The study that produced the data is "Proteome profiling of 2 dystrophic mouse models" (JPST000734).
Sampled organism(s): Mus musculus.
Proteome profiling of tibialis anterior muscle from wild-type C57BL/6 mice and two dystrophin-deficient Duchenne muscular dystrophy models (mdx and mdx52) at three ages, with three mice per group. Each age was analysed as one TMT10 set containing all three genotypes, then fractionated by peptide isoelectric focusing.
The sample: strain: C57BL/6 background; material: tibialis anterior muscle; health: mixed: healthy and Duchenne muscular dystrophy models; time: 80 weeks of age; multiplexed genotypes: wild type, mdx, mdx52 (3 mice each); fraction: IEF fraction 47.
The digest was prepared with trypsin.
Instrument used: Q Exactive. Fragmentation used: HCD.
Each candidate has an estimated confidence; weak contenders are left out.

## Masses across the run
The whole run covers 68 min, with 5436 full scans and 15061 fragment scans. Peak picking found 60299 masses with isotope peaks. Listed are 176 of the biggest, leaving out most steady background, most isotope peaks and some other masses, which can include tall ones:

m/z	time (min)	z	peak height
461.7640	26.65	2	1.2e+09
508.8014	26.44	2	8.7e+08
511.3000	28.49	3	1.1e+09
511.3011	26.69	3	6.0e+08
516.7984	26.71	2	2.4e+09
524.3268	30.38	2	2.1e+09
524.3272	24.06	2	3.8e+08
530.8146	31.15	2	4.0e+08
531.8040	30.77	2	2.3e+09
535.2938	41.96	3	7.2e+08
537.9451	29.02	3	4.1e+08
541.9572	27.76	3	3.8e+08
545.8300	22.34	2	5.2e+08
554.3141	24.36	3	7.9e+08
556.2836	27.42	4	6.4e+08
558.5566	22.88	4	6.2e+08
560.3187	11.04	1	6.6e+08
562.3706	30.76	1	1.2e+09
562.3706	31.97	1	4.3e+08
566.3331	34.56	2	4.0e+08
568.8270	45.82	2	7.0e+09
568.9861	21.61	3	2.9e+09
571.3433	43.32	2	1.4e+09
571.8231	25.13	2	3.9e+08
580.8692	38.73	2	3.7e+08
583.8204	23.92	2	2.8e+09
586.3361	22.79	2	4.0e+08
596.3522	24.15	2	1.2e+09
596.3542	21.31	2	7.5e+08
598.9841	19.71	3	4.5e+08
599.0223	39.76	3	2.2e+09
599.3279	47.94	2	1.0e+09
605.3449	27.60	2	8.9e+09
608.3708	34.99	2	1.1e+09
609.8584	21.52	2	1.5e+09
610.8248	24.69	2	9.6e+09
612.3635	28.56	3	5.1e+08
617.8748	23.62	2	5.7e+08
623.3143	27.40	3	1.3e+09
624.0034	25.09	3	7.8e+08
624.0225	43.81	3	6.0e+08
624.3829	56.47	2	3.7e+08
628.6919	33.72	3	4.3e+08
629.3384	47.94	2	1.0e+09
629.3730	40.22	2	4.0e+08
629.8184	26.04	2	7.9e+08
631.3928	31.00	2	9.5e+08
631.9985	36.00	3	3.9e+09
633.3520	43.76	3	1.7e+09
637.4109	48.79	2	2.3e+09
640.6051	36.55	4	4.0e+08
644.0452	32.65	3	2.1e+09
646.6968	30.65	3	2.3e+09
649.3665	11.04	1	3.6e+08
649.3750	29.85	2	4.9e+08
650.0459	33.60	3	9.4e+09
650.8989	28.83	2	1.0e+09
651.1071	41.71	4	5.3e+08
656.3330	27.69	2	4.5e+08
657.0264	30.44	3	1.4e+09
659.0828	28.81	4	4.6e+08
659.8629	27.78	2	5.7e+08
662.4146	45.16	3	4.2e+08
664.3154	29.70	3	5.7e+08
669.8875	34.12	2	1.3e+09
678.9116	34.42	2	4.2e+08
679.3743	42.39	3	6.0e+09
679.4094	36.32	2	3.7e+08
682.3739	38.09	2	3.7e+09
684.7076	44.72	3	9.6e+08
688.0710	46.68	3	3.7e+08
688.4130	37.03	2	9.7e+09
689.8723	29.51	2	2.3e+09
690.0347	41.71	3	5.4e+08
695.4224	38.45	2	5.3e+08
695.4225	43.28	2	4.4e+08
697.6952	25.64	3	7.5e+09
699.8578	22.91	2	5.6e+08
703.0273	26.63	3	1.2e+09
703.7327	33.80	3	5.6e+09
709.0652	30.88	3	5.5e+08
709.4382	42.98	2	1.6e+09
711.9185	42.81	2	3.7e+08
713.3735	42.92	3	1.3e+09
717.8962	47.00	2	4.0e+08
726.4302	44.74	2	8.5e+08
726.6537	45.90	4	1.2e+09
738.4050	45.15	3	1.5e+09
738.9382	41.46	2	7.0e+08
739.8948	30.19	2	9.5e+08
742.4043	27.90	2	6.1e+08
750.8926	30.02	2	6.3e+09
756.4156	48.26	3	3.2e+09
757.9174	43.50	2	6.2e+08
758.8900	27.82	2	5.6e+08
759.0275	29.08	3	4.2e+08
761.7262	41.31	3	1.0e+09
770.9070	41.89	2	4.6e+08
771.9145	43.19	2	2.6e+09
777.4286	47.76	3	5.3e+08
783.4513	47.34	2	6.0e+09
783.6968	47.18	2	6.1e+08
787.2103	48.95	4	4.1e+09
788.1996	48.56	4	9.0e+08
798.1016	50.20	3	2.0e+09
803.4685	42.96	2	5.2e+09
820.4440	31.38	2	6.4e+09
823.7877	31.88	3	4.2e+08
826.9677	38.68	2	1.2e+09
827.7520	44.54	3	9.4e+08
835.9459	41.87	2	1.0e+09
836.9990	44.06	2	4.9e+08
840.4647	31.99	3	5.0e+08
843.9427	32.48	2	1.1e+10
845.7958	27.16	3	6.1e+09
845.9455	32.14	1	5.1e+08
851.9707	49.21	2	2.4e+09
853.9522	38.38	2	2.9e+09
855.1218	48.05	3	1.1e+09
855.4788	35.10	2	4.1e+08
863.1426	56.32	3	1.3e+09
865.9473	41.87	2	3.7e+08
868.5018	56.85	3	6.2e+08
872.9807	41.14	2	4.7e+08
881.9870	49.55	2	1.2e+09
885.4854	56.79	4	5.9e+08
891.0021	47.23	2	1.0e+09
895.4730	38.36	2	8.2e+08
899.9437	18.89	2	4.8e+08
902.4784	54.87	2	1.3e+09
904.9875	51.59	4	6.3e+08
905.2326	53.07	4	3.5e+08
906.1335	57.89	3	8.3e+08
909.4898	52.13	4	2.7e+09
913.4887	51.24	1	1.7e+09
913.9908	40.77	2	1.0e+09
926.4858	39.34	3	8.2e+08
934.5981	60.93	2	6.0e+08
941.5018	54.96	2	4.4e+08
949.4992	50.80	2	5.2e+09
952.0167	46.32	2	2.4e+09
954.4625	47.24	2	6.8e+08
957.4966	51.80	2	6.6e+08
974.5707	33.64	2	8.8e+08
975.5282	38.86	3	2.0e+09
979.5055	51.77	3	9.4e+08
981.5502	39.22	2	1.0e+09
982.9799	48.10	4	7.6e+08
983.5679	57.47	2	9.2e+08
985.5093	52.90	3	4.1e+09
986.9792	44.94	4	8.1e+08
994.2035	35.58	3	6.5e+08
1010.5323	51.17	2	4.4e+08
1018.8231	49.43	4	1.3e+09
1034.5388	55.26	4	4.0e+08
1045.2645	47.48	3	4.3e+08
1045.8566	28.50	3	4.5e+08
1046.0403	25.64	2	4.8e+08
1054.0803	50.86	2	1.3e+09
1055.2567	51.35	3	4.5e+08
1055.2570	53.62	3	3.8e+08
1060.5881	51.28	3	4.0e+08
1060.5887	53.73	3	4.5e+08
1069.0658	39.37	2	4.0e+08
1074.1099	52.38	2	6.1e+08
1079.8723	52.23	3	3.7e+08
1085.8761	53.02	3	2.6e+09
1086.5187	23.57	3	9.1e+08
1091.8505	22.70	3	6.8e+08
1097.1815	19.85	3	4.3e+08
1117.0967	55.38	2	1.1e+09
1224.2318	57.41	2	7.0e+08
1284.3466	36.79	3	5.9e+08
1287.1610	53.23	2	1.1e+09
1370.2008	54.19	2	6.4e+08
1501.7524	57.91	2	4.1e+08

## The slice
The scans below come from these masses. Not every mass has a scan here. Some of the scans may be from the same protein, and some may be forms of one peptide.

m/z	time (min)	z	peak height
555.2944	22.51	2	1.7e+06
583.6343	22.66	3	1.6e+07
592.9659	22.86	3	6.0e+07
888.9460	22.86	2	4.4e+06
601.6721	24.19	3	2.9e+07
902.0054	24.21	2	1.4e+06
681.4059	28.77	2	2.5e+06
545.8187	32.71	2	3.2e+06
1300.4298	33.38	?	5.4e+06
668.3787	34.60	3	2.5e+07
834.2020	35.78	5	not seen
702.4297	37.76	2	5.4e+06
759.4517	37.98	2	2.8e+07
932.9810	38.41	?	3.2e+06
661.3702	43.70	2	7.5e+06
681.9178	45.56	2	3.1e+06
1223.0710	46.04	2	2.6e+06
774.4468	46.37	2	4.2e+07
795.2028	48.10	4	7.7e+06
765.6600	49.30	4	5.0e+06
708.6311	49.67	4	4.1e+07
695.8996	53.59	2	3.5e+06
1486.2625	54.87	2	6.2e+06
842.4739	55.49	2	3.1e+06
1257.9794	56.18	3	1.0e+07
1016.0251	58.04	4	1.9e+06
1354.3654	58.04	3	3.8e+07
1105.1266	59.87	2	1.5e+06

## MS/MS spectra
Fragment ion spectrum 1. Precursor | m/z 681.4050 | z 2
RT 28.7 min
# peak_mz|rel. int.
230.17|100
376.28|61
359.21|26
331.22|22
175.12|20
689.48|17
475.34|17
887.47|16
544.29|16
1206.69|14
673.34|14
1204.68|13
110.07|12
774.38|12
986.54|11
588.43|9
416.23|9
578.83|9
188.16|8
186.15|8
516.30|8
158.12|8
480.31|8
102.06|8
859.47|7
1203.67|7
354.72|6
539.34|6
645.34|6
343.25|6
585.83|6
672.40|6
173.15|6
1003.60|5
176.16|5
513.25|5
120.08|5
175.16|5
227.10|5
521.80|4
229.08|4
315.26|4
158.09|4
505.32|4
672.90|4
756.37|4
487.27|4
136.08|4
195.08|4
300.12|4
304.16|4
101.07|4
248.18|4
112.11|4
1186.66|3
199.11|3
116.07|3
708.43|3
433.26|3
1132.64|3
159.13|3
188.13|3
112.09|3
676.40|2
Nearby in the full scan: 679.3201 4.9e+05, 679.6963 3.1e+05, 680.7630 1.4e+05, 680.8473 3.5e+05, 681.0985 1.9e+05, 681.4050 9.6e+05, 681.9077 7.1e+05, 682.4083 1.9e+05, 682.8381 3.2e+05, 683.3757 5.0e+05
Suggested sequence: [+229.1629]-EGQETLVK[+229.1629]
Chance of being right: 0.99
Alternative assignments: -
Peak annotations:
- Q immonium, 101.07
- E immonium, 102.06
- tag ion, 230.17
- a1, 331.22
- b1, 359.21
- y1, 376.28
- b2, 416.23
- y2, 475.34
- a3, 516.30
- b3, 544.29
- y3, 588.43
- a4, 645.34
- precursor-H2O++, 672.40
- precursor-NH3++, 672.90
- b4, 673.34
- y4, 689.48
- b5-H2O, 756.37
- b5, 774.38
- a6, 859.47
- b6, 887.47
- b7, 986.54
- y7, 1003.60

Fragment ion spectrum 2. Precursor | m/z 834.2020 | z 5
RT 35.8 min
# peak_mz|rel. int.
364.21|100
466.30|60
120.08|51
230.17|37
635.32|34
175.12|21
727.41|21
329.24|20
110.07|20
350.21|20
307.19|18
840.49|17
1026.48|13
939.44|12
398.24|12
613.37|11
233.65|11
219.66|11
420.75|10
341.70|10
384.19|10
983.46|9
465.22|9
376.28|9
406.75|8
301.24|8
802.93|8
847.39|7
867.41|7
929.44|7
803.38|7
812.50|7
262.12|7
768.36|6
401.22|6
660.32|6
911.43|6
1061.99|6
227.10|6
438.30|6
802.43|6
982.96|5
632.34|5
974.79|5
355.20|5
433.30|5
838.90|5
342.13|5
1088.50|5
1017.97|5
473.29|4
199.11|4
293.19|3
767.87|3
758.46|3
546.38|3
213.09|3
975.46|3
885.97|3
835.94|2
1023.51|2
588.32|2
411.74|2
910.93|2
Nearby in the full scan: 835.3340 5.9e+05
Suggested sequence: [+229.1629]-VHFNLPEDDK[+229.1629]DM[+15.9949]EASSGSGAANTSQTRPN[+0.9840]SFPER
Chance of being right: 0.85
Alternative assignments: [+229.1629]-VHFNLP[+15.9949]EDDK[+229.1629]DMEASSGSGAANTSQTRPN[+0.9840]SFPER - 0.15
Peak annotations (best match):
- H immonium, 110.07
- F immonium, 120.08
- y1, 175.12
- internal PE-CO, 199.11
- internal PN[+0.9840], 213.09
- internal PE, 227.10
- tag ion, 230.17
- b2++, 233.65
- internal FN, 262.12
- a1, 301.24
- b3++, 307.19
- b1, 329.24
- internal PED, 342.13
- b4-H2O++, 355.20
- b4++, 364.21
- y3-NH3, 384.19
- y3, 401.22
- b5-H2O++, 411.74
- b5++, 420.75
- a2, 438.30
- b2, 466.30
- internal DK[+229.1629], 473.29
- internal DDK[+229.1629], 588.32
- b3, 613.37
- y5, 635.32
- y11++, 660.32
- b4, 727.41
- y13++, 767.87
- y14++, 803.38
- a5, 812.50
- y15++, 838.90
- b5, 840.49
- y7, 847.39
- y16++, 867.41
- y17++, 910.93
- internal PEDDK[+229.1629]D, 929.44
- y18++, 939.44
- y19++, 982.96
- y19++ isotope, 983.46
- y20-NH3++, 1017.97
- y20++, 1026.48
- y21++, 1061.99

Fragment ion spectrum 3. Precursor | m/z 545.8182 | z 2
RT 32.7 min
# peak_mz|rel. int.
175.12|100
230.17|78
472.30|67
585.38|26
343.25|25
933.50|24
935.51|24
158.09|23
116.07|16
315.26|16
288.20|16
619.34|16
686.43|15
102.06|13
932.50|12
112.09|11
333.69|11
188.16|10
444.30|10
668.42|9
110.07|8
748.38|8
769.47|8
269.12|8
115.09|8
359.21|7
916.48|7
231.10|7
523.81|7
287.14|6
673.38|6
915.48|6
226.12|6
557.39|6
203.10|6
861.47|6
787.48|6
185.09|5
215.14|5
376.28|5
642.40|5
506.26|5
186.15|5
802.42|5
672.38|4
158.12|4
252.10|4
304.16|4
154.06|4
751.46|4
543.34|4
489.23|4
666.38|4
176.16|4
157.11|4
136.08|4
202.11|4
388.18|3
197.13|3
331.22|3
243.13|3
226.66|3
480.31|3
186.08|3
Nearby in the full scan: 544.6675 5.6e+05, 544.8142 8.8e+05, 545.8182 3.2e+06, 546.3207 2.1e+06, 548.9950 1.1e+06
Suggested sequence: [+229.1629]-LQ[+0.9840]LTTER
Chance of being right: 0.99
Alternative assignments: -
Peak annotations:
- E immonium, 102.06
- R-NH3 immonium, 112.09
- y1-H2O, 157.11
- y1-NH3, 158.09
- y1, 175.12
- internal TT-H2O, 185.09
- internal LT-H2O, 197.13
- internal TT, 203.10
- internal LT, 215.14
- tag ion, 230.17
- internal TE, 231.10
- internal Q[+0.9840]L, 243.13
- y2-NH3, 287.14
- y2, 304.16
- a1, 315.26
- b1, 343.25
- y3-NH3, 388.18
- a2, 444.30
- b2, 472.30
- y4-NH3, 489.23
- y4, 506.26
- a3, 557.39
- b3, 585.38
- y5, 619.34
- b4-H2O, 668.42
- b4, 686.43
- y6, 748.38
- b5-H2O, 769.47
- b5, 787.48

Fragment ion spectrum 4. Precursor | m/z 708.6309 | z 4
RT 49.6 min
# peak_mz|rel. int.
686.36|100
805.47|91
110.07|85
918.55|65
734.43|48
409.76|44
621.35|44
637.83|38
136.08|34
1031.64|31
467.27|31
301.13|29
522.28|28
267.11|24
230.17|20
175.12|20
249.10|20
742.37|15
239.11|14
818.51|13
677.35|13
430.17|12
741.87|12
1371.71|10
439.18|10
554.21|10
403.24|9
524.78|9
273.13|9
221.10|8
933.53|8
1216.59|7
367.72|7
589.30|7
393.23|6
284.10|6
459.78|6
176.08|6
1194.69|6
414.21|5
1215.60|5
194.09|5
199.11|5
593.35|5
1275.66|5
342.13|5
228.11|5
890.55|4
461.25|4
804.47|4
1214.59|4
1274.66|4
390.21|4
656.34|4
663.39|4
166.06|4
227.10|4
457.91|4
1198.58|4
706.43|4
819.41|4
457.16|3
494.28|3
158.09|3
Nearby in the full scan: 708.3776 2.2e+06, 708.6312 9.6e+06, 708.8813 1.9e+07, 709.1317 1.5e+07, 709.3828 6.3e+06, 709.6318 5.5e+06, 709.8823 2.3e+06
Suggested sequence: [+229.1629]-YEVLALLYHEPPEDDK[+229.1629]ASQR
Chance of being right: 0.99
Alternative assignments: -
Peak annotations:
- H immonium, 110.07
- Y immonium, 136.08
- y1-NH3, 158.09
- y1, 175.12
- internal EP-CO, 199.11
- internal EP, 227.10
- tag ion, 230.17
- internal HE-CO, 239.11
- internal HE-H2O, 249.10
- internal HE, 267.11
- internal YH-CO, 273.13
- internal YH, 301.13
- internal PED, 342.13
- y3, 390.21
- b1, 393.23
- y5++, 409.76
- internal LYH, 414.21
- internal YHE, 430.17
- internal PPED, 439.18
- internal PEDD, 457.16
- y10+++, 457.91
- y4, 461.25
- y6++, 467.27
- a2, 494.28
- b2, 522.28
- y7++, 524.78
- internal PPEDD, 554.21
- y8++, 589.30
- a3, 593.35
- b3, 621.35
- y9++, 637.83
- y10-H2O++, 677.35
- y10++, 686.36
- a4, 706.43
- b4, 734.43
- y11-H2O++, 741.87
- y11-H2O++ isotope, 742.37
- b5, 805.47
- y5, 818.51
- y12++, 819.41
- a6, 890.55
- b6, 918.55
- y6, 933.53
- b7, 1031.64
- b8, 1194.69
- y9, 1274.66
- y9 isotope, 1275.66
- y10, 1371.71

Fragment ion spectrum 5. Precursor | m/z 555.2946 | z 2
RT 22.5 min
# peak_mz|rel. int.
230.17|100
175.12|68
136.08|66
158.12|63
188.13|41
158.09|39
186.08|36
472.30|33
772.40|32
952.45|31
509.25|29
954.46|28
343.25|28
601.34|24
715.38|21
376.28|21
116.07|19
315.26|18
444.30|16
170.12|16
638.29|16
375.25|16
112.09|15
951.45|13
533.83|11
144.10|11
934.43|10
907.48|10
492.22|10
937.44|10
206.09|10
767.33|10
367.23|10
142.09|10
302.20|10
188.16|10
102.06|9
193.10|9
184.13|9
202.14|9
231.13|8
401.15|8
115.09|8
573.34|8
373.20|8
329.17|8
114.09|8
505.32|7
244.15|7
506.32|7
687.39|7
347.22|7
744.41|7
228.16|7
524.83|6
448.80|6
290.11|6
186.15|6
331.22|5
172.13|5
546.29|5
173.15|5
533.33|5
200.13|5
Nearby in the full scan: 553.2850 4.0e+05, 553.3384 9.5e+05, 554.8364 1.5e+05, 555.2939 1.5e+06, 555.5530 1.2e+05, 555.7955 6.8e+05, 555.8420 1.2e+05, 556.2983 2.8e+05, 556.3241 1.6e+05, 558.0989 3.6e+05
Suggested sequence: [+229.1629]-LEENGYR
Chance of being right: 0.99
Alternative assignments: -
Peak annotations:
- E immonium, 102.06
- R-NH3 immonium, 112.09
- Y immonium, 136.08
- y1-NH3, 158.09
- y1, 175.12
- tag ion, 230.17
- a1, 315.26
- b1, 343.25
- a2, 444.30
- b2, 472.30
- y4-NH3, 492.22
- y4, 509.25
- precursor-H2O++, 546.29
- a3, 573.34
- b3, 601.34
- y5, 638.29
- a4, 687.39
- b4, 715.38
- a5, 744.41
- y6, 767.33
- b5, 772.40

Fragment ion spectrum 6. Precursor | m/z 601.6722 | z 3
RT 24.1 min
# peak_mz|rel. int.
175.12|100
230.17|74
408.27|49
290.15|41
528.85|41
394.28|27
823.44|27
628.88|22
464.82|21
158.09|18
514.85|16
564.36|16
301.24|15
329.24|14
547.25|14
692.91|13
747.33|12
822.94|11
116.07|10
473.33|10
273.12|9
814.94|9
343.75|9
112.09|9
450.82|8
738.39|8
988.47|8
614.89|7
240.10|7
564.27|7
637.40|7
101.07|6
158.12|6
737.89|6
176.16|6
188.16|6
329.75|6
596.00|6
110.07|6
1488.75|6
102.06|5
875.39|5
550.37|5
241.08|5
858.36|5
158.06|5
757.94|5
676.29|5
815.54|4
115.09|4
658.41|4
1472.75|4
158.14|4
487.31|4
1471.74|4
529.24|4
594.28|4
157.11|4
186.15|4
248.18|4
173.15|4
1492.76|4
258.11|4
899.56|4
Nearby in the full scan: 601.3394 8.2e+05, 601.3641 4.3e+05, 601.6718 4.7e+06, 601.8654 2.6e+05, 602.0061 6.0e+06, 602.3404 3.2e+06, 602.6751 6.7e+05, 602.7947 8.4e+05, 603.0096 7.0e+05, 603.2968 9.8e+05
Suggested sequence: [+229.1629]-VK[+229.1629]ELQAEQEDR
Chance of being right: 0.99
Alternative assignments: -
Peak annotations:
- Q immonium, 101.07
- E immonium, 102.06
- R-NH3 immonium, 112.09
- y1-H2O, 157.11
- y1-NH3, 158.09
- y1, 175.12
- tag ion, 230.17
- internal EQ-H2O, 240.10
- internal EQ, 258.11
- y2-NH3, 273.12
- y2, 290.15
- a1, 301.24
- b1, 329.24
- b2++, 343.75
- b3++, 408.27
- b4++, 464.82
- internal K[+229.1629]E, 487.31
- b5++, 528.85
- y4-H2O, 529.24
- y4, 547.25
- b6++, 564.36
- precursor-NH3+++, 596.00
- b7++, 628.88
- y5, 676.29
- b8++, 692.91
- y10++, 737.89
- y10++ isotope, 738.39
- y6, 747.33
- b3, 815.54
- y7-NH3, 858.36
- y7, 875.39
- y8, 988.47

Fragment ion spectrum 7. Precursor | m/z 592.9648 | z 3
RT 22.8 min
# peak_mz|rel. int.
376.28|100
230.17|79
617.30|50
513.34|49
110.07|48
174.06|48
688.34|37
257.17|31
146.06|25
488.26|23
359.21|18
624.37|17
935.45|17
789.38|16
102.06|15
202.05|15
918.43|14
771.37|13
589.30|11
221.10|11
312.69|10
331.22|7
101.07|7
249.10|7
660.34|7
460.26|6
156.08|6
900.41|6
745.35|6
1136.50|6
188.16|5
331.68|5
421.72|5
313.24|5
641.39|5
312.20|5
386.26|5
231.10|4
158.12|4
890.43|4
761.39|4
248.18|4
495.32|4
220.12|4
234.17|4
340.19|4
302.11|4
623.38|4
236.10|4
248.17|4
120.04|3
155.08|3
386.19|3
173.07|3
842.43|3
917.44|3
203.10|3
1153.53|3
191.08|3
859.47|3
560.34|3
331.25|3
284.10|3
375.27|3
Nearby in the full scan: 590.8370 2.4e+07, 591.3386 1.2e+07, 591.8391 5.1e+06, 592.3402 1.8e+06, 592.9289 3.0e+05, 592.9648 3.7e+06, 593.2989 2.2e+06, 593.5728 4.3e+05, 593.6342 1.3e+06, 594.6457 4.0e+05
Suggested sequence: [+229.1629]-EEEATEW[+31.9898]QHK[+229.1629]
Chance of being right: 0.90
Alternative assignments: -
Peak annotations:
- Q immonium, 101.07
- E immonium, 102.06
- H immonium, 110.07
- internal TE-CO, 203.10
- tag ion, 230.17
- internal TE, 231.10
- y2++, 257.17
- y3-NH3++, 312.69
- a1, 331.22
- b1, 359.21
- y1, 376.28
- y4-NH3++, 421.72
- a2, 460.26
- b2, 488.26
- y2-H2O, 495.32
- y2, 513.34
- a3, 589.30
- b3, 617.30
- y3-H2O, 623.38
- y3-NH3, 624.37
- y3, 641.39
- a4, 660.34
- b4, 688.34
- a5, 761.39
- b5-H2O, 771.37
- b5, 789.38
- y4-NH3, 842.43
- y4, 859.47
- a6, 890.43
- b6-H2O, 900.41
- b6, 918.43
- b7, 1136.50

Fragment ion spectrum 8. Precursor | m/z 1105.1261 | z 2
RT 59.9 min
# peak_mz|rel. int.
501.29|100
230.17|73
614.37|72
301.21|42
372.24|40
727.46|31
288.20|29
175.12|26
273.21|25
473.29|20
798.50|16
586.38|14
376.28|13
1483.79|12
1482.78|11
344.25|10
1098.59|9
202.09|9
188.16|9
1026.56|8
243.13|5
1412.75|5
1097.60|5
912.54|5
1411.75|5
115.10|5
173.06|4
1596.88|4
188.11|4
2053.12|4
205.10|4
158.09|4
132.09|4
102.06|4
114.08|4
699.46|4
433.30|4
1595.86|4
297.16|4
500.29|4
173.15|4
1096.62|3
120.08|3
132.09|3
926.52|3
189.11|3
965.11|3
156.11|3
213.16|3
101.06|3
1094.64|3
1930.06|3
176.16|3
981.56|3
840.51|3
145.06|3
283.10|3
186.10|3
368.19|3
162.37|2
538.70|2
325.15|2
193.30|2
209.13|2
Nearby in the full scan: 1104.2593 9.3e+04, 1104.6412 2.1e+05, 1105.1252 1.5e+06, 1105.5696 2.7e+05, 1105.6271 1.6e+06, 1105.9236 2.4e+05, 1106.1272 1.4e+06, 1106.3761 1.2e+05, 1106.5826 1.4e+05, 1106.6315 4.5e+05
Suggested sequence: [+229.1629]-AAELIANSLATAGD[-18.0106]GLIELR
Chance of being right: 0.70
Alternative assignments: [+229.1629]-AAELIANSLAT[-18.0106]AGDGLIELR - 0.10; [+229.1629]-AAELIANSLATAGDGLIE[-18.0106]LR - 0.05
Peak annotations (best match):
- y1-NH3, 158.09
- y1, 175.12
- tag ion, 230.17
- internal EL, 243.13
- a1, 273.21
- internal AGD[-18.0106]G, 283.10
- y2, 288.20
- b1, 301.21
- internal GD[-18.0106]GL, 325.15
- a2, 344.25
- b2, 372.24
- a3, 473.29
- b3, 501.29
- a4, 586.38
- b4, 614.37
- a5, 699.46
- b5, 727.46
- b6, 798.50
- b7, 912.54
- b8-H2O, 981.56
- y10, 1026.56
- b9-H2O, 1094.64
- y11, 1097.60
- y14, 1411.75
- y14 isotope, 1412.75
- y16, 1595.86
- y16 isotope, 1596.88

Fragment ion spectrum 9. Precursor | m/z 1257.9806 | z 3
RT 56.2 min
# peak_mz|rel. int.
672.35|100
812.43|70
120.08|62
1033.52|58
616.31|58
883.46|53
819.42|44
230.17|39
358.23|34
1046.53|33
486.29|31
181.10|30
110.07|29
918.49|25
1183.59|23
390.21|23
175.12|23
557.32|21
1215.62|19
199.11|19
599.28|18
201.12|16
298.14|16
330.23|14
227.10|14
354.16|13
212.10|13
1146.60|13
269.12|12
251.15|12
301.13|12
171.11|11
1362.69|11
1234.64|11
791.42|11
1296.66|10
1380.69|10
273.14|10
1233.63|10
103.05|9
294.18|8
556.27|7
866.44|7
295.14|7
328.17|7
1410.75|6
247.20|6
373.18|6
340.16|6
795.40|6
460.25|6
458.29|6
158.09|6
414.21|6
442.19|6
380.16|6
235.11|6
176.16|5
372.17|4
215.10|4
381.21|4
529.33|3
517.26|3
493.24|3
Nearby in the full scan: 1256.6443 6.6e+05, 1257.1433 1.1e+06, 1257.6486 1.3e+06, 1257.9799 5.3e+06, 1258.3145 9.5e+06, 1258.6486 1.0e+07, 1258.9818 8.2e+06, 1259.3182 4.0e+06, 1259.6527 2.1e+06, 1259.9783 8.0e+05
Suggested sequence: [+229.1629]-QQADFVDLSFPTISSTGPNGAIIHYAPVPETNR
Chance of being right: 0.99
Alternative assignments: -
Peak annotations:
- H immonium, 110.07
- F immonium, 120.08
- y1-NH3, 158.09
- internal PT-CO, 171.11
- y1, 175.12
- internal PT-H2O, 181.10
- internal PT, 199.11
- internal LS, 201.12
- internal PN, 212.10
- internal VD, 215.10
- internal PE, 227.10
- tag ion, 230.17
- internal SF, 235.11
- internal IH, 251.15
- internal GPN, 269.12
- internal HY-CO, 273.14
- internal PVP, 294.18
- internal HY, 301.13
- a1, 330.23
- internal PNGA, 340.16
- b1, 358.23
- internal HYA, 372.17
- y3-NH3, 373.18
- y3, 390.21
- internal IHY, 414.21
- internal PETN, 442.19
- a2, 458.29
- b2, 486.29
- a3, 529.33
- b3, 557.32
- y5-NH3, 599.28
- y5, 616.31
- b4, 672.35
- a5, 791.42
- y7-NH3, 795.40
- y7, 812.43
- b5, 819.42
- y8-NH3, 866.44
- y8, 883.46
- b6, 918.49
- b7, 1033.52
- y9, 1046.53
- b8, 1146.60
- y10, 1183.59
- b9-H2O, 1215.62
- b9, 1233.63
- b9 isotope, 1234.64
- y11, 1296.66
- b10-H2O, 1362.69
- b10, 1380.69

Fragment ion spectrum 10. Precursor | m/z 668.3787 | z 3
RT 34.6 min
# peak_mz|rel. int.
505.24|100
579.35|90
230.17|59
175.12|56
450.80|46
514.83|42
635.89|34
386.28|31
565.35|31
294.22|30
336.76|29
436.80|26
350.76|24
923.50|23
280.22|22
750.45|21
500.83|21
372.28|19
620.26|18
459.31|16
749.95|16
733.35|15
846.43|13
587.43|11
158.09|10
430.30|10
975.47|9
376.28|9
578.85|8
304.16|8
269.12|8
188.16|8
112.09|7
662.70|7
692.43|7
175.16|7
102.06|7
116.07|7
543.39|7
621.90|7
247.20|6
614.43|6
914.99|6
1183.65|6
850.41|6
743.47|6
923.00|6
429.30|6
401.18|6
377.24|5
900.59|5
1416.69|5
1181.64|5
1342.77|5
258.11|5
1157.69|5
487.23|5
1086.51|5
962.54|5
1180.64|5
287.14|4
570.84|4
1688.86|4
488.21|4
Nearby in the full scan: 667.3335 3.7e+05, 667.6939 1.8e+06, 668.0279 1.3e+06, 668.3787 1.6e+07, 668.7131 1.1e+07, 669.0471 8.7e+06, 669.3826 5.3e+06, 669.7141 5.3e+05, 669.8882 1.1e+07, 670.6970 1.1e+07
Suggested sequence: [+229.1629]-K[+229.1629]LAEQELLDSNER
Chance of being right: 0.99
Alternative assignments: -
Peak annotations:
- E immonium, 102.06
- R-NH3 immonium, 112.09
- y1-NH3, 158.09
- y1, 175.12
- tag ion, 230.17
- internal EQ, 258.11
- y2-NH3, 287.14
- b1++, 294.22
- y2, 304.16
- b2++, 350.76
- b3++, 386.28
- y3-NH3, 401.18
- b4++, 450.80
- y4-H2O, 487.23
- y4-NH3, 488.21
- y4, 505.24
- b5++, 514.83
- b6-NH3++, 570.84
- b6++, 579.35
- b1, 587.43
- y5, 620.26
- b7++, 635.89
- precursor-NH3+++, 662.70
- b8++, 692.43
- y6, 733.35
- b9++, 749.95
- b9++ isotope, 750.45
- y7, 846.43
- b4, 900.59
- y8, 975.47
- y9-NH3, 1086.51
- b6, 1157.69
- y12, 1416.69

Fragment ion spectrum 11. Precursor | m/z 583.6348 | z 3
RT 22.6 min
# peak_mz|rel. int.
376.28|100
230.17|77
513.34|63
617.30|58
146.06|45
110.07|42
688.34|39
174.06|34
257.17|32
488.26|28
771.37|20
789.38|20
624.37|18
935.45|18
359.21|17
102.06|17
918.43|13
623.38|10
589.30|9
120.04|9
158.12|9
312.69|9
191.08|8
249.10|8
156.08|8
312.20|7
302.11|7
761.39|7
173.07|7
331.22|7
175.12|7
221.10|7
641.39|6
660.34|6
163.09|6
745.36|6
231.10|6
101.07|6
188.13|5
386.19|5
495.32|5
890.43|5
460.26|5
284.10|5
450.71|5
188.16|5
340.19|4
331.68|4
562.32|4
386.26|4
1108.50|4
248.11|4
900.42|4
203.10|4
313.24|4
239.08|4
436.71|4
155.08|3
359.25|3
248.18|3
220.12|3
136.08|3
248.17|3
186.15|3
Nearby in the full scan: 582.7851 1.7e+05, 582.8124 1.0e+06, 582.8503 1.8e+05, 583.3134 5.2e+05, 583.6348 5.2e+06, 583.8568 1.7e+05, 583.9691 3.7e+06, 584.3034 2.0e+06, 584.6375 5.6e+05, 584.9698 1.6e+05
Compared with scan 7, this peptide measures about 27.99 Da lighter. The peaks in common include that scan's b3, b4, b5, b6, y1, y2, y2++ and y3. Moved by the same mass: that scan's b7 to 1108.50.
Suggested sequence: [+229.1629]-EEEATEW[+3.9949]QHK[+229.1629]
Chance of being right: 0.90
Alternative assignments: -
Peak annotations:
- Q immonium, 101.07
- E immonium, 102.06
- H immonium, 110.07
- internal TE-CO, 203.10
- tag ion, 230.17
- internal TE, 231.10
- y2++, 257.17
- y3-NH3++, 312.69
- a1, 331.22
- b1, 359.21
- y1-NH3, 359.25
- y1, 376.28
- a2, 460.26
- b2, 488.26
- y2-H2O, 495.32
- y2, 513.34
- a3, 589.30
- b3, 617.30
- y3-H2O, 623.38
- y3-NH3, 624.37
- y3, 641.39
- a4, 660.34
- b4, 688.34
- a5, 761.39
- b5-H2O, 771.37
- b5, 789.38
- a6, 890.43
- b6, 918.43
- b7, 1108.50

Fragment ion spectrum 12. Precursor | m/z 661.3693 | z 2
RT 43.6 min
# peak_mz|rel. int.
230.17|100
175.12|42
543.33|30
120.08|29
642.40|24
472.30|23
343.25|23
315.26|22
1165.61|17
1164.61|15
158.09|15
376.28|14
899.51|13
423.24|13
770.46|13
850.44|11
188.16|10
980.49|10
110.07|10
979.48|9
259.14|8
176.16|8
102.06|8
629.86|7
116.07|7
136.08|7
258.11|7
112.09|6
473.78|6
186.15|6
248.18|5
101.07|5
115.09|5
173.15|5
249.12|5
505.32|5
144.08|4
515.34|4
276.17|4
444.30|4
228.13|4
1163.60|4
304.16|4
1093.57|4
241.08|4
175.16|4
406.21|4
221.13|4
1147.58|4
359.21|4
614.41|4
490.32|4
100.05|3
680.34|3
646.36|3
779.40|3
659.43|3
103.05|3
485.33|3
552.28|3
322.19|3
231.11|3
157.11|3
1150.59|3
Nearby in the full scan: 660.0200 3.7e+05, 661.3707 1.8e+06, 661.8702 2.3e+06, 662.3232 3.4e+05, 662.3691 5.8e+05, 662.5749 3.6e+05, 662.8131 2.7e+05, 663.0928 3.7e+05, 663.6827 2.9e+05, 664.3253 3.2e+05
Suggested sequence: [+229.1629]-IEAVQEFTR
Chance of being right: 0.99
Alternative assignments: -
Peak annotations:
- Q immonium, 101.07
- E immonium, 102.06
- R-NH3 immonium, 112.09
- F immonium, 120.08
- y1-H2O, 157.11
- y1-NH3, 158.09
- y1, 175.12
- internal FT-CO, 221.13
- internal VQ, 228.13
- tag ion, 230.17
- internal FT-H2O, 231.11
- internal FT, 249.12
- internal QE, 258.11
- y2-NH3, 259.14
- y2, 276.17
- a1, 315.26
- b1, 343.25
- y3-NH3, 406.21
- y3, 423.24
- a2, 444.30
- b2, 472.30
- a3, 515.34
- b3, 543.33
- y4, 552.28
- a4, 614.41
- b4, 642.40
- y5, 680.34
- b5, 770.46
- y6, 779.40
- y7, 850.44
- b6, 899.51
- y8, 979.48
- y8 isotope, 980.49

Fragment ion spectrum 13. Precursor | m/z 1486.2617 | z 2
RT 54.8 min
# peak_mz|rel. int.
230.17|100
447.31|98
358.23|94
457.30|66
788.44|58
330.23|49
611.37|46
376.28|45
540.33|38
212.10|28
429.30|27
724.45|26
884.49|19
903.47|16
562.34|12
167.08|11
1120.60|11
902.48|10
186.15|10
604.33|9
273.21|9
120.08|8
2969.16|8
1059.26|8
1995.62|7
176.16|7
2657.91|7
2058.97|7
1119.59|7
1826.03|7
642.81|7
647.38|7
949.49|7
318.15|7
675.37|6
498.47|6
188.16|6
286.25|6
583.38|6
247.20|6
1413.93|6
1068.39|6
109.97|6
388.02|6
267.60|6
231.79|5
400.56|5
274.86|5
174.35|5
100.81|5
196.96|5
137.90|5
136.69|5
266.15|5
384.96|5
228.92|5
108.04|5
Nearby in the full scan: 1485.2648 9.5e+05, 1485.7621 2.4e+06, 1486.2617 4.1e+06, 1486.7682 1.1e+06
Suggested sequence: [+229.1629]-QVM[+15.9949]ALC[+57.0215]TYPNLLNSPSFPEDAK[+229.1629] selected as M+2
Chance of being right: 0.55
Alternative assignments: [+229.1629]-QVM[+15.9949]ALC[+57.0215]TYPN[+0.9840]LLNSPSFPEDAK[+229.1629] selected as M+1 - 0.20; [+229.1629]-QVM[+15.9949]ALC[+57.0215]TYPNLLN[+0.9840]SPSFPEDAK[+229.1629] selected as M+1 - 0.15
Peak annotations (best match):
- F immonium, 120.08
- internal PN, 212.10
- tag ion, 230.17
- internal VM[+15.9949]A, 318.15
- a1, 330.23
- b1, 358.23
- y1, 376.28
- a2, 429.30
- y2, 447.31
- b2, 457.30
- b3-CH4SO, 540.33
- y3, 562.34
- b3, 604.33
- b4-CH4SO, 611.37
- a4, 647.38
- b4, 675.37
- b5-CH4SO, 724.45
- y5, 788.44
- b6-CH4SO, 884.49
- y8, 1119.59
- y8 isotope, 1120.60

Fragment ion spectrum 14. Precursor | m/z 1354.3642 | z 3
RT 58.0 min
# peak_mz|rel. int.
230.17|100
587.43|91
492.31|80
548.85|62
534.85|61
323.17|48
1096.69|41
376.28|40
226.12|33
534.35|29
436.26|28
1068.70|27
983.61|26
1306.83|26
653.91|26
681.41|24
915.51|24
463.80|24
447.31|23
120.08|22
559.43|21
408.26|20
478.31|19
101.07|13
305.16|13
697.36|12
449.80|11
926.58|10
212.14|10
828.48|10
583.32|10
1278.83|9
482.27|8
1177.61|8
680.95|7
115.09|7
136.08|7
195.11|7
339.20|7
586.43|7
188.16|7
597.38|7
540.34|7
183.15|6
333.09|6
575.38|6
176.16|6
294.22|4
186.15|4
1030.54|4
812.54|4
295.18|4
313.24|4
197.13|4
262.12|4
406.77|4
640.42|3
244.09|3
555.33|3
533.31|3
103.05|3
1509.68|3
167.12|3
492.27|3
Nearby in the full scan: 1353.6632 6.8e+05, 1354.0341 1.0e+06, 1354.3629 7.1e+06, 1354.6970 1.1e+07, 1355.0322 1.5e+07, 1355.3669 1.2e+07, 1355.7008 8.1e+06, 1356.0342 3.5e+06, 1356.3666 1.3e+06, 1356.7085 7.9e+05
Suggested sequence: [+229.1629]-K[+229.1629]PQNGIPLPPQIFNEEQYC[+57.0215]GDFDSFFSAK[+229.1629]
Chance of being right: 0.99
Alternative assignments: -
Peak annotations:
- Q immonium, 101.07
- F immonium, 120.08
- Y immonium, 136.08
- internal PP-CO, 167.12
- internal PP, 195.11
- internal PQ, 226.12
- tag ion, 230.17
- internal NE, 244.09
- internal FN, 262.12
- b1++, 294.22
- internal PPQ, 323.17
- internal C[+57.0215]GD, 333.09
- internal PQI, 339.20
- y1, 376.28
- b3++, 406.77
- internal LPPQ, 436.26
- y2, 447.31
- b4++, 463.80
- b5++, 492.31
- internal PLPPQ, 533.31
- y3, 534.35
- b6-NH3++, 540.34
- b6++, 548.85
- a1, 559.43
- internal PPQIF, 583.32
- b1, 587.43
- b7++, 597.38
- b8++, 653.91
- y4, 681.41
- internal PPQIFN, 697.36
- b3, 812.54
- y5, 828.48
- y6, 915.51
- b4, 926.58
- b5, 983.61
- y7, 1030.54
- a6, 1068.70
- b6, 1096.69
- y8, 1177.61
- a8, 1278.83
- b8, 1306.83
- y11, 1509.68

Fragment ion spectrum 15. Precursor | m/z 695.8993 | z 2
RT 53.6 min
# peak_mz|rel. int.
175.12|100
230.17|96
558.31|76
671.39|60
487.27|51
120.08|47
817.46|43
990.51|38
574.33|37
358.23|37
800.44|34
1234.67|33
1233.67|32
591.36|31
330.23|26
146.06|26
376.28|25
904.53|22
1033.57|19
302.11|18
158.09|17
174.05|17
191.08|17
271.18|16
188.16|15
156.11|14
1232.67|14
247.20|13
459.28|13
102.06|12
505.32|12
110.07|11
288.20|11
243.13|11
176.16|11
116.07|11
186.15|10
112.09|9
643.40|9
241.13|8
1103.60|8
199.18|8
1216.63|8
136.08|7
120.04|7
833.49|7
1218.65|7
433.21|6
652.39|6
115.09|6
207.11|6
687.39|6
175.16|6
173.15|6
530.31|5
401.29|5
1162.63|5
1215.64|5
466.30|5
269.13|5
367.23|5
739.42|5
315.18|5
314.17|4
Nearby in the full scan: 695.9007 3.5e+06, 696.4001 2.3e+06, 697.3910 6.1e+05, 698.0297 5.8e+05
Suggested sequence: [+229.1629]-QEALEW[+3.9949]LIR
Chance of being right: 0.90
Alternative assignments: -
Peak annotations:
- E immonium, 102.06
- R-NH3 immonium, 112.09
- y1-NH3, 158.09
- y1, 175.12
- tag ion, 230.17
- internal LE, 243.13
- y2-NH3, 271.18
- y2, 288.20
- internal EAL, 314.17
- a1, 330.23
- b1, 358.23
- y3, 401.29
- internal LEW[+3.9949], 433.21
- a2, 459.28
- b2, 487.27
- a3, 530.31
- b3, 558.31
- y4-NH3, 574.33
- y4, 591.36
- a4, 643.40
- b4, 671.39
- precursor-NH3++, 687.39
- b5, 800.44
- y6, 833.49
- y7, 904.53
- b6, 990.51
- y8, 1033.57
- b7, 1103.60

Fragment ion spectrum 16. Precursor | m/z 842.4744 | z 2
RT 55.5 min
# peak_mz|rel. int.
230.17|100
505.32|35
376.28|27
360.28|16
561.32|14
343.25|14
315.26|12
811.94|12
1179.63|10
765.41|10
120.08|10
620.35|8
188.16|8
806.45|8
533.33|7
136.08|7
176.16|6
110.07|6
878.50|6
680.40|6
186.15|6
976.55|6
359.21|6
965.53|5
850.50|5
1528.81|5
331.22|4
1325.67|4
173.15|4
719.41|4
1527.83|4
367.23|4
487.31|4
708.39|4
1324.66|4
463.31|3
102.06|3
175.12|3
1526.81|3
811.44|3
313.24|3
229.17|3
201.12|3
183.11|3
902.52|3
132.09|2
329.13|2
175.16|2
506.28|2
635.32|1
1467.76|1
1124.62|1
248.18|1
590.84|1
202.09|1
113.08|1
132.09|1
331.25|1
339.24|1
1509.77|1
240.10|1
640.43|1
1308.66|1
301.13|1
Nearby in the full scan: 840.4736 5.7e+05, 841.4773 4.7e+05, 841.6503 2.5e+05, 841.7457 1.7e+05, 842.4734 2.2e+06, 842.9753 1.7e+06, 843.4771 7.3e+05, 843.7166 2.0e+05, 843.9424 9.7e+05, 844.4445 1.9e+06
Suggested sequence: [+229.1629]-LW[+31.9898]FGLSVDEK[+229.1629]
Chance of being right: 0.90
Alternative assignments: -
Peak annotations:
- E immonium, 102.06
- F immonium, 120.08
- internal LS-H2O, 183.11
- internal LS, 201.12
- tag ion, 230.17
- a1, 315.26
- b1, 343.25
- y1, 376.28
- y2-H2O, 487.31
- y2, 505.32
- a2, 533.33
- b2, 561.32
- y3, 620.35
- a3, 680.40
- b3, 708.39
- y4, 719.41
- b4, 765.41
- y5, 806.45
- a5, 850.50
- b5, 878.50
- b6, 965.53
- y7, 976.55
- b8, 1179.63
- b9, 1308.66
- y9-NH3, 1324.66
- y9-NH3 isotope, 1325.67

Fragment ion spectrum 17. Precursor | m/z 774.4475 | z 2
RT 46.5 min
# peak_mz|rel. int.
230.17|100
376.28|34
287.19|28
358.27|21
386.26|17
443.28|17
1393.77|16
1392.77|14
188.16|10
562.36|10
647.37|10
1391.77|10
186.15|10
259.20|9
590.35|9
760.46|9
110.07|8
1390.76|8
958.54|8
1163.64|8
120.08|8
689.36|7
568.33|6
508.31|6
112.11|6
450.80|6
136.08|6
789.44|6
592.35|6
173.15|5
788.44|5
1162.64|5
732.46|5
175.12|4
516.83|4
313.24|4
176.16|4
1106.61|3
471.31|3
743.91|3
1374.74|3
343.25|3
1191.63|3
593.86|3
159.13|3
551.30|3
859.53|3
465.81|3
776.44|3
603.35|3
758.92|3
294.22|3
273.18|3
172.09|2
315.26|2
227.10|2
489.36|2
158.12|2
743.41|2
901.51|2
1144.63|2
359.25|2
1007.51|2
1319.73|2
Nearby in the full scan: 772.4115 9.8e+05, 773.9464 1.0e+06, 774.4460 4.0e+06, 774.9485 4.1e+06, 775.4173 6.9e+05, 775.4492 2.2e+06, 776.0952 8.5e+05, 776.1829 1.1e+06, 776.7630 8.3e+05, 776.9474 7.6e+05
Suggested sequence: [+229.1629]-GVGFGLVD[-18.0106]SEK[+229.1629]
Chance of being right: 0.90
Alternative assignments: -
Peak annotations:
- F immonium, 120.08
- tag ion, 230.17
- a1, 259.20
- b1, 287.19
- a2, 358.27
- y1-NH3, 359.25
- y1, 376.28
- b2, 386.26
- b3, 443.28
- a4, 562.36
- b4, 590.35
- y3, 592.35
- b5, 647.37
- y4, 689.36
- a6, 732.46
- b6, 760.46
- y5, 788.44
- b7, 859.53
- y6, 901.51
- y7, 958.54
- y9-H2O, 1144.63
- y9, 1162.64

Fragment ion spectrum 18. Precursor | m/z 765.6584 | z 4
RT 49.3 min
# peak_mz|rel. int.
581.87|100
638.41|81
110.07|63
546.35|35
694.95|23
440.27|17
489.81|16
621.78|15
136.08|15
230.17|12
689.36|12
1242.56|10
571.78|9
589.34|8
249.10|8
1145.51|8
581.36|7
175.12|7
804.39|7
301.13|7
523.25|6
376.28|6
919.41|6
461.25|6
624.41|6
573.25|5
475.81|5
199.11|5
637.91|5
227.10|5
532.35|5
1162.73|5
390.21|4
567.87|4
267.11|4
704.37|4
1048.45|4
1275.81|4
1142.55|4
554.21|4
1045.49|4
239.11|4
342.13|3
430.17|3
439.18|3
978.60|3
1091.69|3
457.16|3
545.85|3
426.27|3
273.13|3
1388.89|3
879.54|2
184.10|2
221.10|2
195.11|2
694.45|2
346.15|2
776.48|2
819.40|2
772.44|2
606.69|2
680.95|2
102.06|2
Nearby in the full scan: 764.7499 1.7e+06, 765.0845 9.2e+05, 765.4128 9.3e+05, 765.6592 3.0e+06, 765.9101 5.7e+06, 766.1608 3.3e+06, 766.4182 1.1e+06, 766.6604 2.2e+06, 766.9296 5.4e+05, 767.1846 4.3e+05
Relative to scan 4, the neutral mass is about 228.11 Da heavier. Recurring here: that scan's y1, y3 and y4.
Suggested sequence: [+229.1629]-K[+229.1629]YEVLALLYHEPPEDDK[+100.0160]ASQR
Chance of being right: 0.90
Alternative assignments: -
Peak annotations:
- E immonium, 102.06
- H immonium, 110.07
- Y immonium, 136.08
- y1, 175.12
- internal PP, 195.11
- internal EP-CO, 199.11
- internal EP, 227.10
- tag ion, 230.17
- internal HE-CO, 239.11
- internal HE-H2O, 249.10
- internal HE, 267.11
- internal YH-CO, 273.13
- internal YH, 301.13
- internal PED, 342.13
- y3, 390.21
- internal YHE, 430.17
- internal PPED, 439.18
- b3++, 440.27
- internal PEDD, 457.16
- y4, 461.25
- b4++, 489.81
- b5++, 546.35
- internal PPEDD, 554.21
- y9++, 573.25
- b6++, 581.87
- b11+++, 606.69
- y10++, 621.78
- b7++, 638.41
- y5, 689.36
- b8++, 694.95
- b9++, 776.48
- y6, 804.39
- b3, 879.54
- y7, 919.41
- b4, 978.60
- y8, 1048.45
- b5, 1091.69
- y9, 1145.51
- b6, 1162.73
- y10, 1242.56
- b7, 1275.81
- b8, 1388.89

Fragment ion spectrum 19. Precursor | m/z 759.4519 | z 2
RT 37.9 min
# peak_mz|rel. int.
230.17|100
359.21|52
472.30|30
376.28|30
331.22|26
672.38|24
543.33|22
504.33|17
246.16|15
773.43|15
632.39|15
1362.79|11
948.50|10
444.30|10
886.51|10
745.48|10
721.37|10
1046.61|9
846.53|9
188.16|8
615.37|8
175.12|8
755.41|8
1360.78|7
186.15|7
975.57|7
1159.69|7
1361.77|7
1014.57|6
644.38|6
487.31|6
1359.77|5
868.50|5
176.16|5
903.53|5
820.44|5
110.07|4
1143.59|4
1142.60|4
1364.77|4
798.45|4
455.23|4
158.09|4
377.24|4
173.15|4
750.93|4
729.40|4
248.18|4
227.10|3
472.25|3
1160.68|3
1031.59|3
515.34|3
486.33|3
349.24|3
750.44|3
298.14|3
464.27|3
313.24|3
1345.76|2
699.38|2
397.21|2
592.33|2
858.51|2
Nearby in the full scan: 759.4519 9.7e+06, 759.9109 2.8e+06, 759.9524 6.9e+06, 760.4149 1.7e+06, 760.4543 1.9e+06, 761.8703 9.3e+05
Suggested sequence: [+229.1629]-ELAETLQQK[+229.1629]
Chance of being right: 0.99
Alternative assignments: -
Peak annotations:
- tag ion, 230.17
- a1, 331.22
- b1, 359.21
- y1, 376.28
- a2, 444.30
- b2, 472.30
- y2-H2O, 486.33
- y2-NH3, 487.31
- y2, 504.33
- a3, 515.34
- b3, 543.33
- y3-NH3, 615.37
- y3, 632.39
- a4, 644.38
- b4, 672.38
- y4, 745.48
- precursor-H2O++, 750.44
- precursor-NH3++, 750.93
- b5-H2O, 755.41
- b5, 773.43
- y5, 846.53
- a6, 858.51
- b6-H2O, 868.50
- b6, 886.51
- y6, 975.57
- b7, 1014.57
- y7, 1046.61
- y8, 1159.69
Another precursor seems to contribute: [+229.1629]-FSQEVQVPEAR [z=2] - y1 175.12, y2 246.16, b2 464.27, y4 472.25, b3 592.33, y6 699.38, b4 721.37, y7 798.45, b5 820.44, b6 948.50

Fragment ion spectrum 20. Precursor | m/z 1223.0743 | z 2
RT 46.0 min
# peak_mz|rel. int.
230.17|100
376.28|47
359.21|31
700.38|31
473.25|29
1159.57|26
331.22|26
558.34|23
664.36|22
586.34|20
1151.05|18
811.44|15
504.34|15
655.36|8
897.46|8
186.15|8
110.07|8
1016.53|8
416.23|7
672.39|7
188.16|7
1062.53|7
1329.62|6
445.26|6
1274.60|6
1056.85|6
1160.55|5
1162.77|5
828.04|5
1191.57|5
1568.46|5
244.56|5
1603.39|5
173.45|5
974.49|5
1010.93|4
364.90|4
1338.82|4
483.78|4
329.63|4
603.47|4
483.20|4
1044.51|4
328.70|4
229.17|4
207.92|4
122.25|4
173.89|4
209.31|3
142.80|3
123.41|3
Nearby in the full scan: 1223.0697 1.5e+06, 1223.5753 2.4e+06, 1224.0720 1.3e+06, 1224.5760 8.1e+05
Suggested sequence: [+229.1629]-EGGLNM[+15.9949]NFM[+15.9949]ESYFC[+57.0215]QK[+229.1629]
Chance of being right: 0.99
Alternative assignments: -
Peak annotations:
- tag ion, 230.17
- a1, 331.22
- b1, 359.21
- y1, 376.28
- b2, 416.23
- a3, 445.26
- b3, 473.25
- y2, 504.34
- a4, 558.34
- b4, 586.34
- y3, 664.36
- a5, 672.39
- b5, 700.38
- y4, 811.44
- b7-CH4SO, 897.46
- y5, 974.49
- b9-CH4SO, 1191.57

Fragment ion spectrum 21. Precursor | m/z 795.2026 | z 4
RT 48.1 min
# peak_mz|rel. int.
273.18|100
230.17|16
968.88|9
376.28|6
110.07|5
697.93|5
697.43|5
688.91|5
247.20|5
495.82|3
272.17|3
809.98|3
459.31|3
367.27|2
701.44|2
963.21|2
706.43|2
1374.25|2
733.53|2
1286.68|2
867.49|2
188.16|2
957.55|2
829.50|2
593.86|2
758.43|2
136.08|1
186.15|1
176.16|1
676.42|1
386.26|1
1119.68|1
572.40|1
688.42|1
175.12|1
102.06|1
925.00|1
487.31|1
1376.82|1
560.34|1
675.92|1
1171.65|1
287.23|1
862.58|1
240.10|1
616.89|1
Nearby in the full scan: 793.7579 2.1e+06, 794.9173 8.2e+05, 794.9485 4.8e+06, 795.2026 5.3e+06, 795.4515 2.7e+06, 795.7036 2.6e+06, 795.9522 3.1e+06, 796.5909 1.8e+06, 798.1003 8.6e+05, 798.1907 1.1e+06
Suggested sequence: [+229.1629]-SK[+229.1629]LE[+14.0157]QQVDDLE[+14.0157]SSLEQEK[+229.1629]K[+229.1629]
Chance of being right: 0.35
Alternative assignments: -
Peak annotations:
- E immonium, 102.06
- tag ion, 230.17
- y2++, 367.27
- y1, 376.28
- y4-NH3++, 487.31
- y4++, 495.82
- y5++, 560.34
- b6++, 593.86
- y6++, 616.89
- y2, 733.53
- b9++, 758.43
- y3, 862.58
- y5, 1119.68

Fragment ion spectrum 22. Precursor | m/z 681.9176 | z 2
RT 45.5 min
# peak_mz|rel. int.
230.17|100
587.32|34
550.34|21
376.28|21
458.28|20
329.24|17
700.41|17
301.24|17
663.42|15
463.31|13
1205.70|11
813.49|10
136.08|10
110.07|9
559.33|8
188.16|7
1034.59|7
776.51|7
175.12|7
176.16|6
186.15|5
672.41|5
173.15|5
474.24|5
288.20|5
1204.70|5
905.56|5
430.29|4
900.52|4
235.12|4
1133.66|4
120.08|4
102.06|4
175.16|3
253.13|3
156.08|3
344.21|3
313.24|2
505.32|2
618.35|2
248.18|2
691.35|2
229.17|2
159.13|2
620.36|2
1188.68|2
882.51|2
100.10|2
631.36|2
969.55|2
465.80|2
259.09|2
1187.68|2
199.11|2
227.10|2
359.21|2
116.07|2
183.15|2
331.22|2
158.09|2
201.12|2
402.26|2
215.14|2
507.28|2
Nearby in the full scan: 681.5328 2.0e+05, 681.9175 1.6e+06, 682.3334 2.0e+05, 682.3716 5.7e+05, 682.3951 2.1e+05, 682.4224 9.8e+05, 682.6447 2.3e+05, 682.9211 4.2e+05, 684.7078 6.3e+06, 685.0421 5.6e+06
Suggested sequence: [+229.1629]-VEEILSSK[+229.1629]
Chance of being right: 0.99
Alternative assignments: -
Peak annotations:
- E immonium, 102.06
- internal LS, 201.12
- tag ion, 230.17
- internal EE, 259.09
- a1, 301.24
- b1, 329.24
- y1, 376.28
- a2, 430.29
- b2, 458.28
- y2, 463.31
- y3, 550.34
- a3, 559.33
- b3, 587.32
- y4, 663.42
- a4, 672.41
- b4, 700.41
- y5, 776.51
- b5, 813.49
- b6-H2O, 882.51
- b6, 900.52
- y6, 905.56
- b7-H2O, 969.55
- y7, 1034.59

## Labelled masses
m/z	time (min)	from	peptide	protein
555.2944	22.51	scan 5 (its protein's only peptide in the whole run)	[+229.1629]-LEENGYR	Osbp (rests on one peptide)
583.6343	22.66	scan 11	[+229.1629]-EEEATEW[+3.9949]QHK[+229.1629]	Rdx
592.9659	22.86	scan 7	[+229.1629]-EEEATEW[+31.9898]QHK[+229.1629]	Rdx
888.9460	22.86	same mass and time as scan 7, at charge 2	[+229.1629]-EEEATEW[+31.9898]QHK[+229.1629]	Rdx
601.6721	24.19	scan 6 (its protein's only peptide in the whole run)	[+229.1629]-VK[+229.1629]ELQAEQEDR	Hdlbp (rests on one peptide)
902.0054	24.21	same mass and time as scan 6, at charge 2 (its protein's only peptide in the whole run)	[+229.1629]-VK[+229.1629]ELQAEQEDR	Hdlbp (rests on one peptide)
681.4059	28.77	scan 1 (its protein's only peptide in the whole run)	[+229.1629]-EGQETLVK[+229.1629]	Carns1 (rests on one peptide)
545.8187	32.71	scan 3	[+229.1629]-LQ[+0.9840]LTTER	Cul5
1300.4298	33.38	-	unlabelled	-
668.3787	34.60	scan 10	[+229.1629]-K[+229.1629]LAEQELLDSNER	Myh3
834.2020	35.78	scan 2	[+229.1629]-VHFNLPEDDK[+229.1629]DM[+15.9949]EASSGSGAANTSQTRPN[+0.9840]SFPER (site uncertain)	Mypn
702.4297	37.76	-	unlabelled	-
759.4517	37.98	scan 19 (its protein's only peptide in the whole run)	[+229.1629]-ELAETLQQK[+229.1629]	Ptrhd1 (rests on one peptide)
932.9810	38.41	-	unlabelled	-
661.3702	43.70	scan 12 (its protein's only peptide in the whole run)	[+229.1629]-IEAVQEFTR	Dennd10 (rests on one peptide)
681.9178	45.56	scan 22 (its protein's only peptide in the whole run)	[+229.1629]-VEEILSSK[+229.1629]	Far1 (rests on one peptide)
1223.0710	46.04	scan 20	[+229.1629]-EGGLNM[+15.9949]NFM[+15.9949]ESYFC[+57.0215]QK[+229.1629]	DSG1 of Homo sapiens, a contaminant
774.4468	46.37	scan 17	[+229.1629]-GVGFGLVD[-18.0106]SEK[+229.1629]	Casq1
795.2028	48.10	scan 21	[+229.1629]-SK[+229.1629]LE[+14.0157]QQVDDLE[+14.0157]SSLEQEK[+229.1629]K[+229.1629] (only a guess)	Myh3, if the peptide is right
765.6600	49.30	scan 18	[+229.1629]-K[+229.1629]YEVLALLYHEPPEDDK[+100.0160]ASQR	Casq1
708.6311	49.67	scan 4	[+229.1629]-YEVLALLYHEPPEDDK[+229.1629]ASQR	Casq1
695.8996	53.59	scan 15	[+229.1629]-QEALEW[+3.9949]LIR	Xpnpep1
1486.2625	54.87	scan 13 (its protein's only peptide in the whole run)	[+229.1629]-QVM[+15.9949]ALC[+57.0215]TYPNLLNSPSFPEDAK[+229.1629] selected as M+2 (uncertain)	Gpt2 (rests on one peptide)
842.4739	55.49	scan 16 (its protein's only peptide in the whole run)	[+229.1629]-LW[+31.9898]FGLSVDEK[+229.1629]	Dysf (rests on one peptide)
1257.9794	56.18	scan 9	[+229.1629]-QQADFVDLSFPTISSTGPNGAIIHYAPVPETNR	Xpnpep1
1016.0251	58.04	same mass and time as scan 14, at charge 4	[+229.1629]-K[+229.1629]PQNGIPLPPQIFNEEQYC[+57.0215]GDFDSFFSAK[+229.1629]	Sh3bgr
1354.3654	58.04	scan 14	[+229.1629]-K[+229.1629]PQNGIPLPPQIFNEEQYC[+57.0215]GDFDSFFSAK[+229.1629]	Sh3bgr
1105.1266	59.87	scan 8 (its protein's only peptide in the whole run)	[+229.1629]-AAELIANSLATAGD[-18.0106]GLIELR (site uncertain)	Phb1 (rests on one peptide)

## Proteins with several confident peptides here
- Scans 4, 17 and 18: 3 peptides of Calsequestrin-1 (Casq1, O09165). These scans cover residues 63-83 and 103-113 of its 405 residues.
- Scans 9 and 15: 2 peptides of Xaa-Pro aminopeptidase 1 (Xpnpep1, Q6P1B1). These scans cover residues 372-404 and 606-614 of its 623 residues.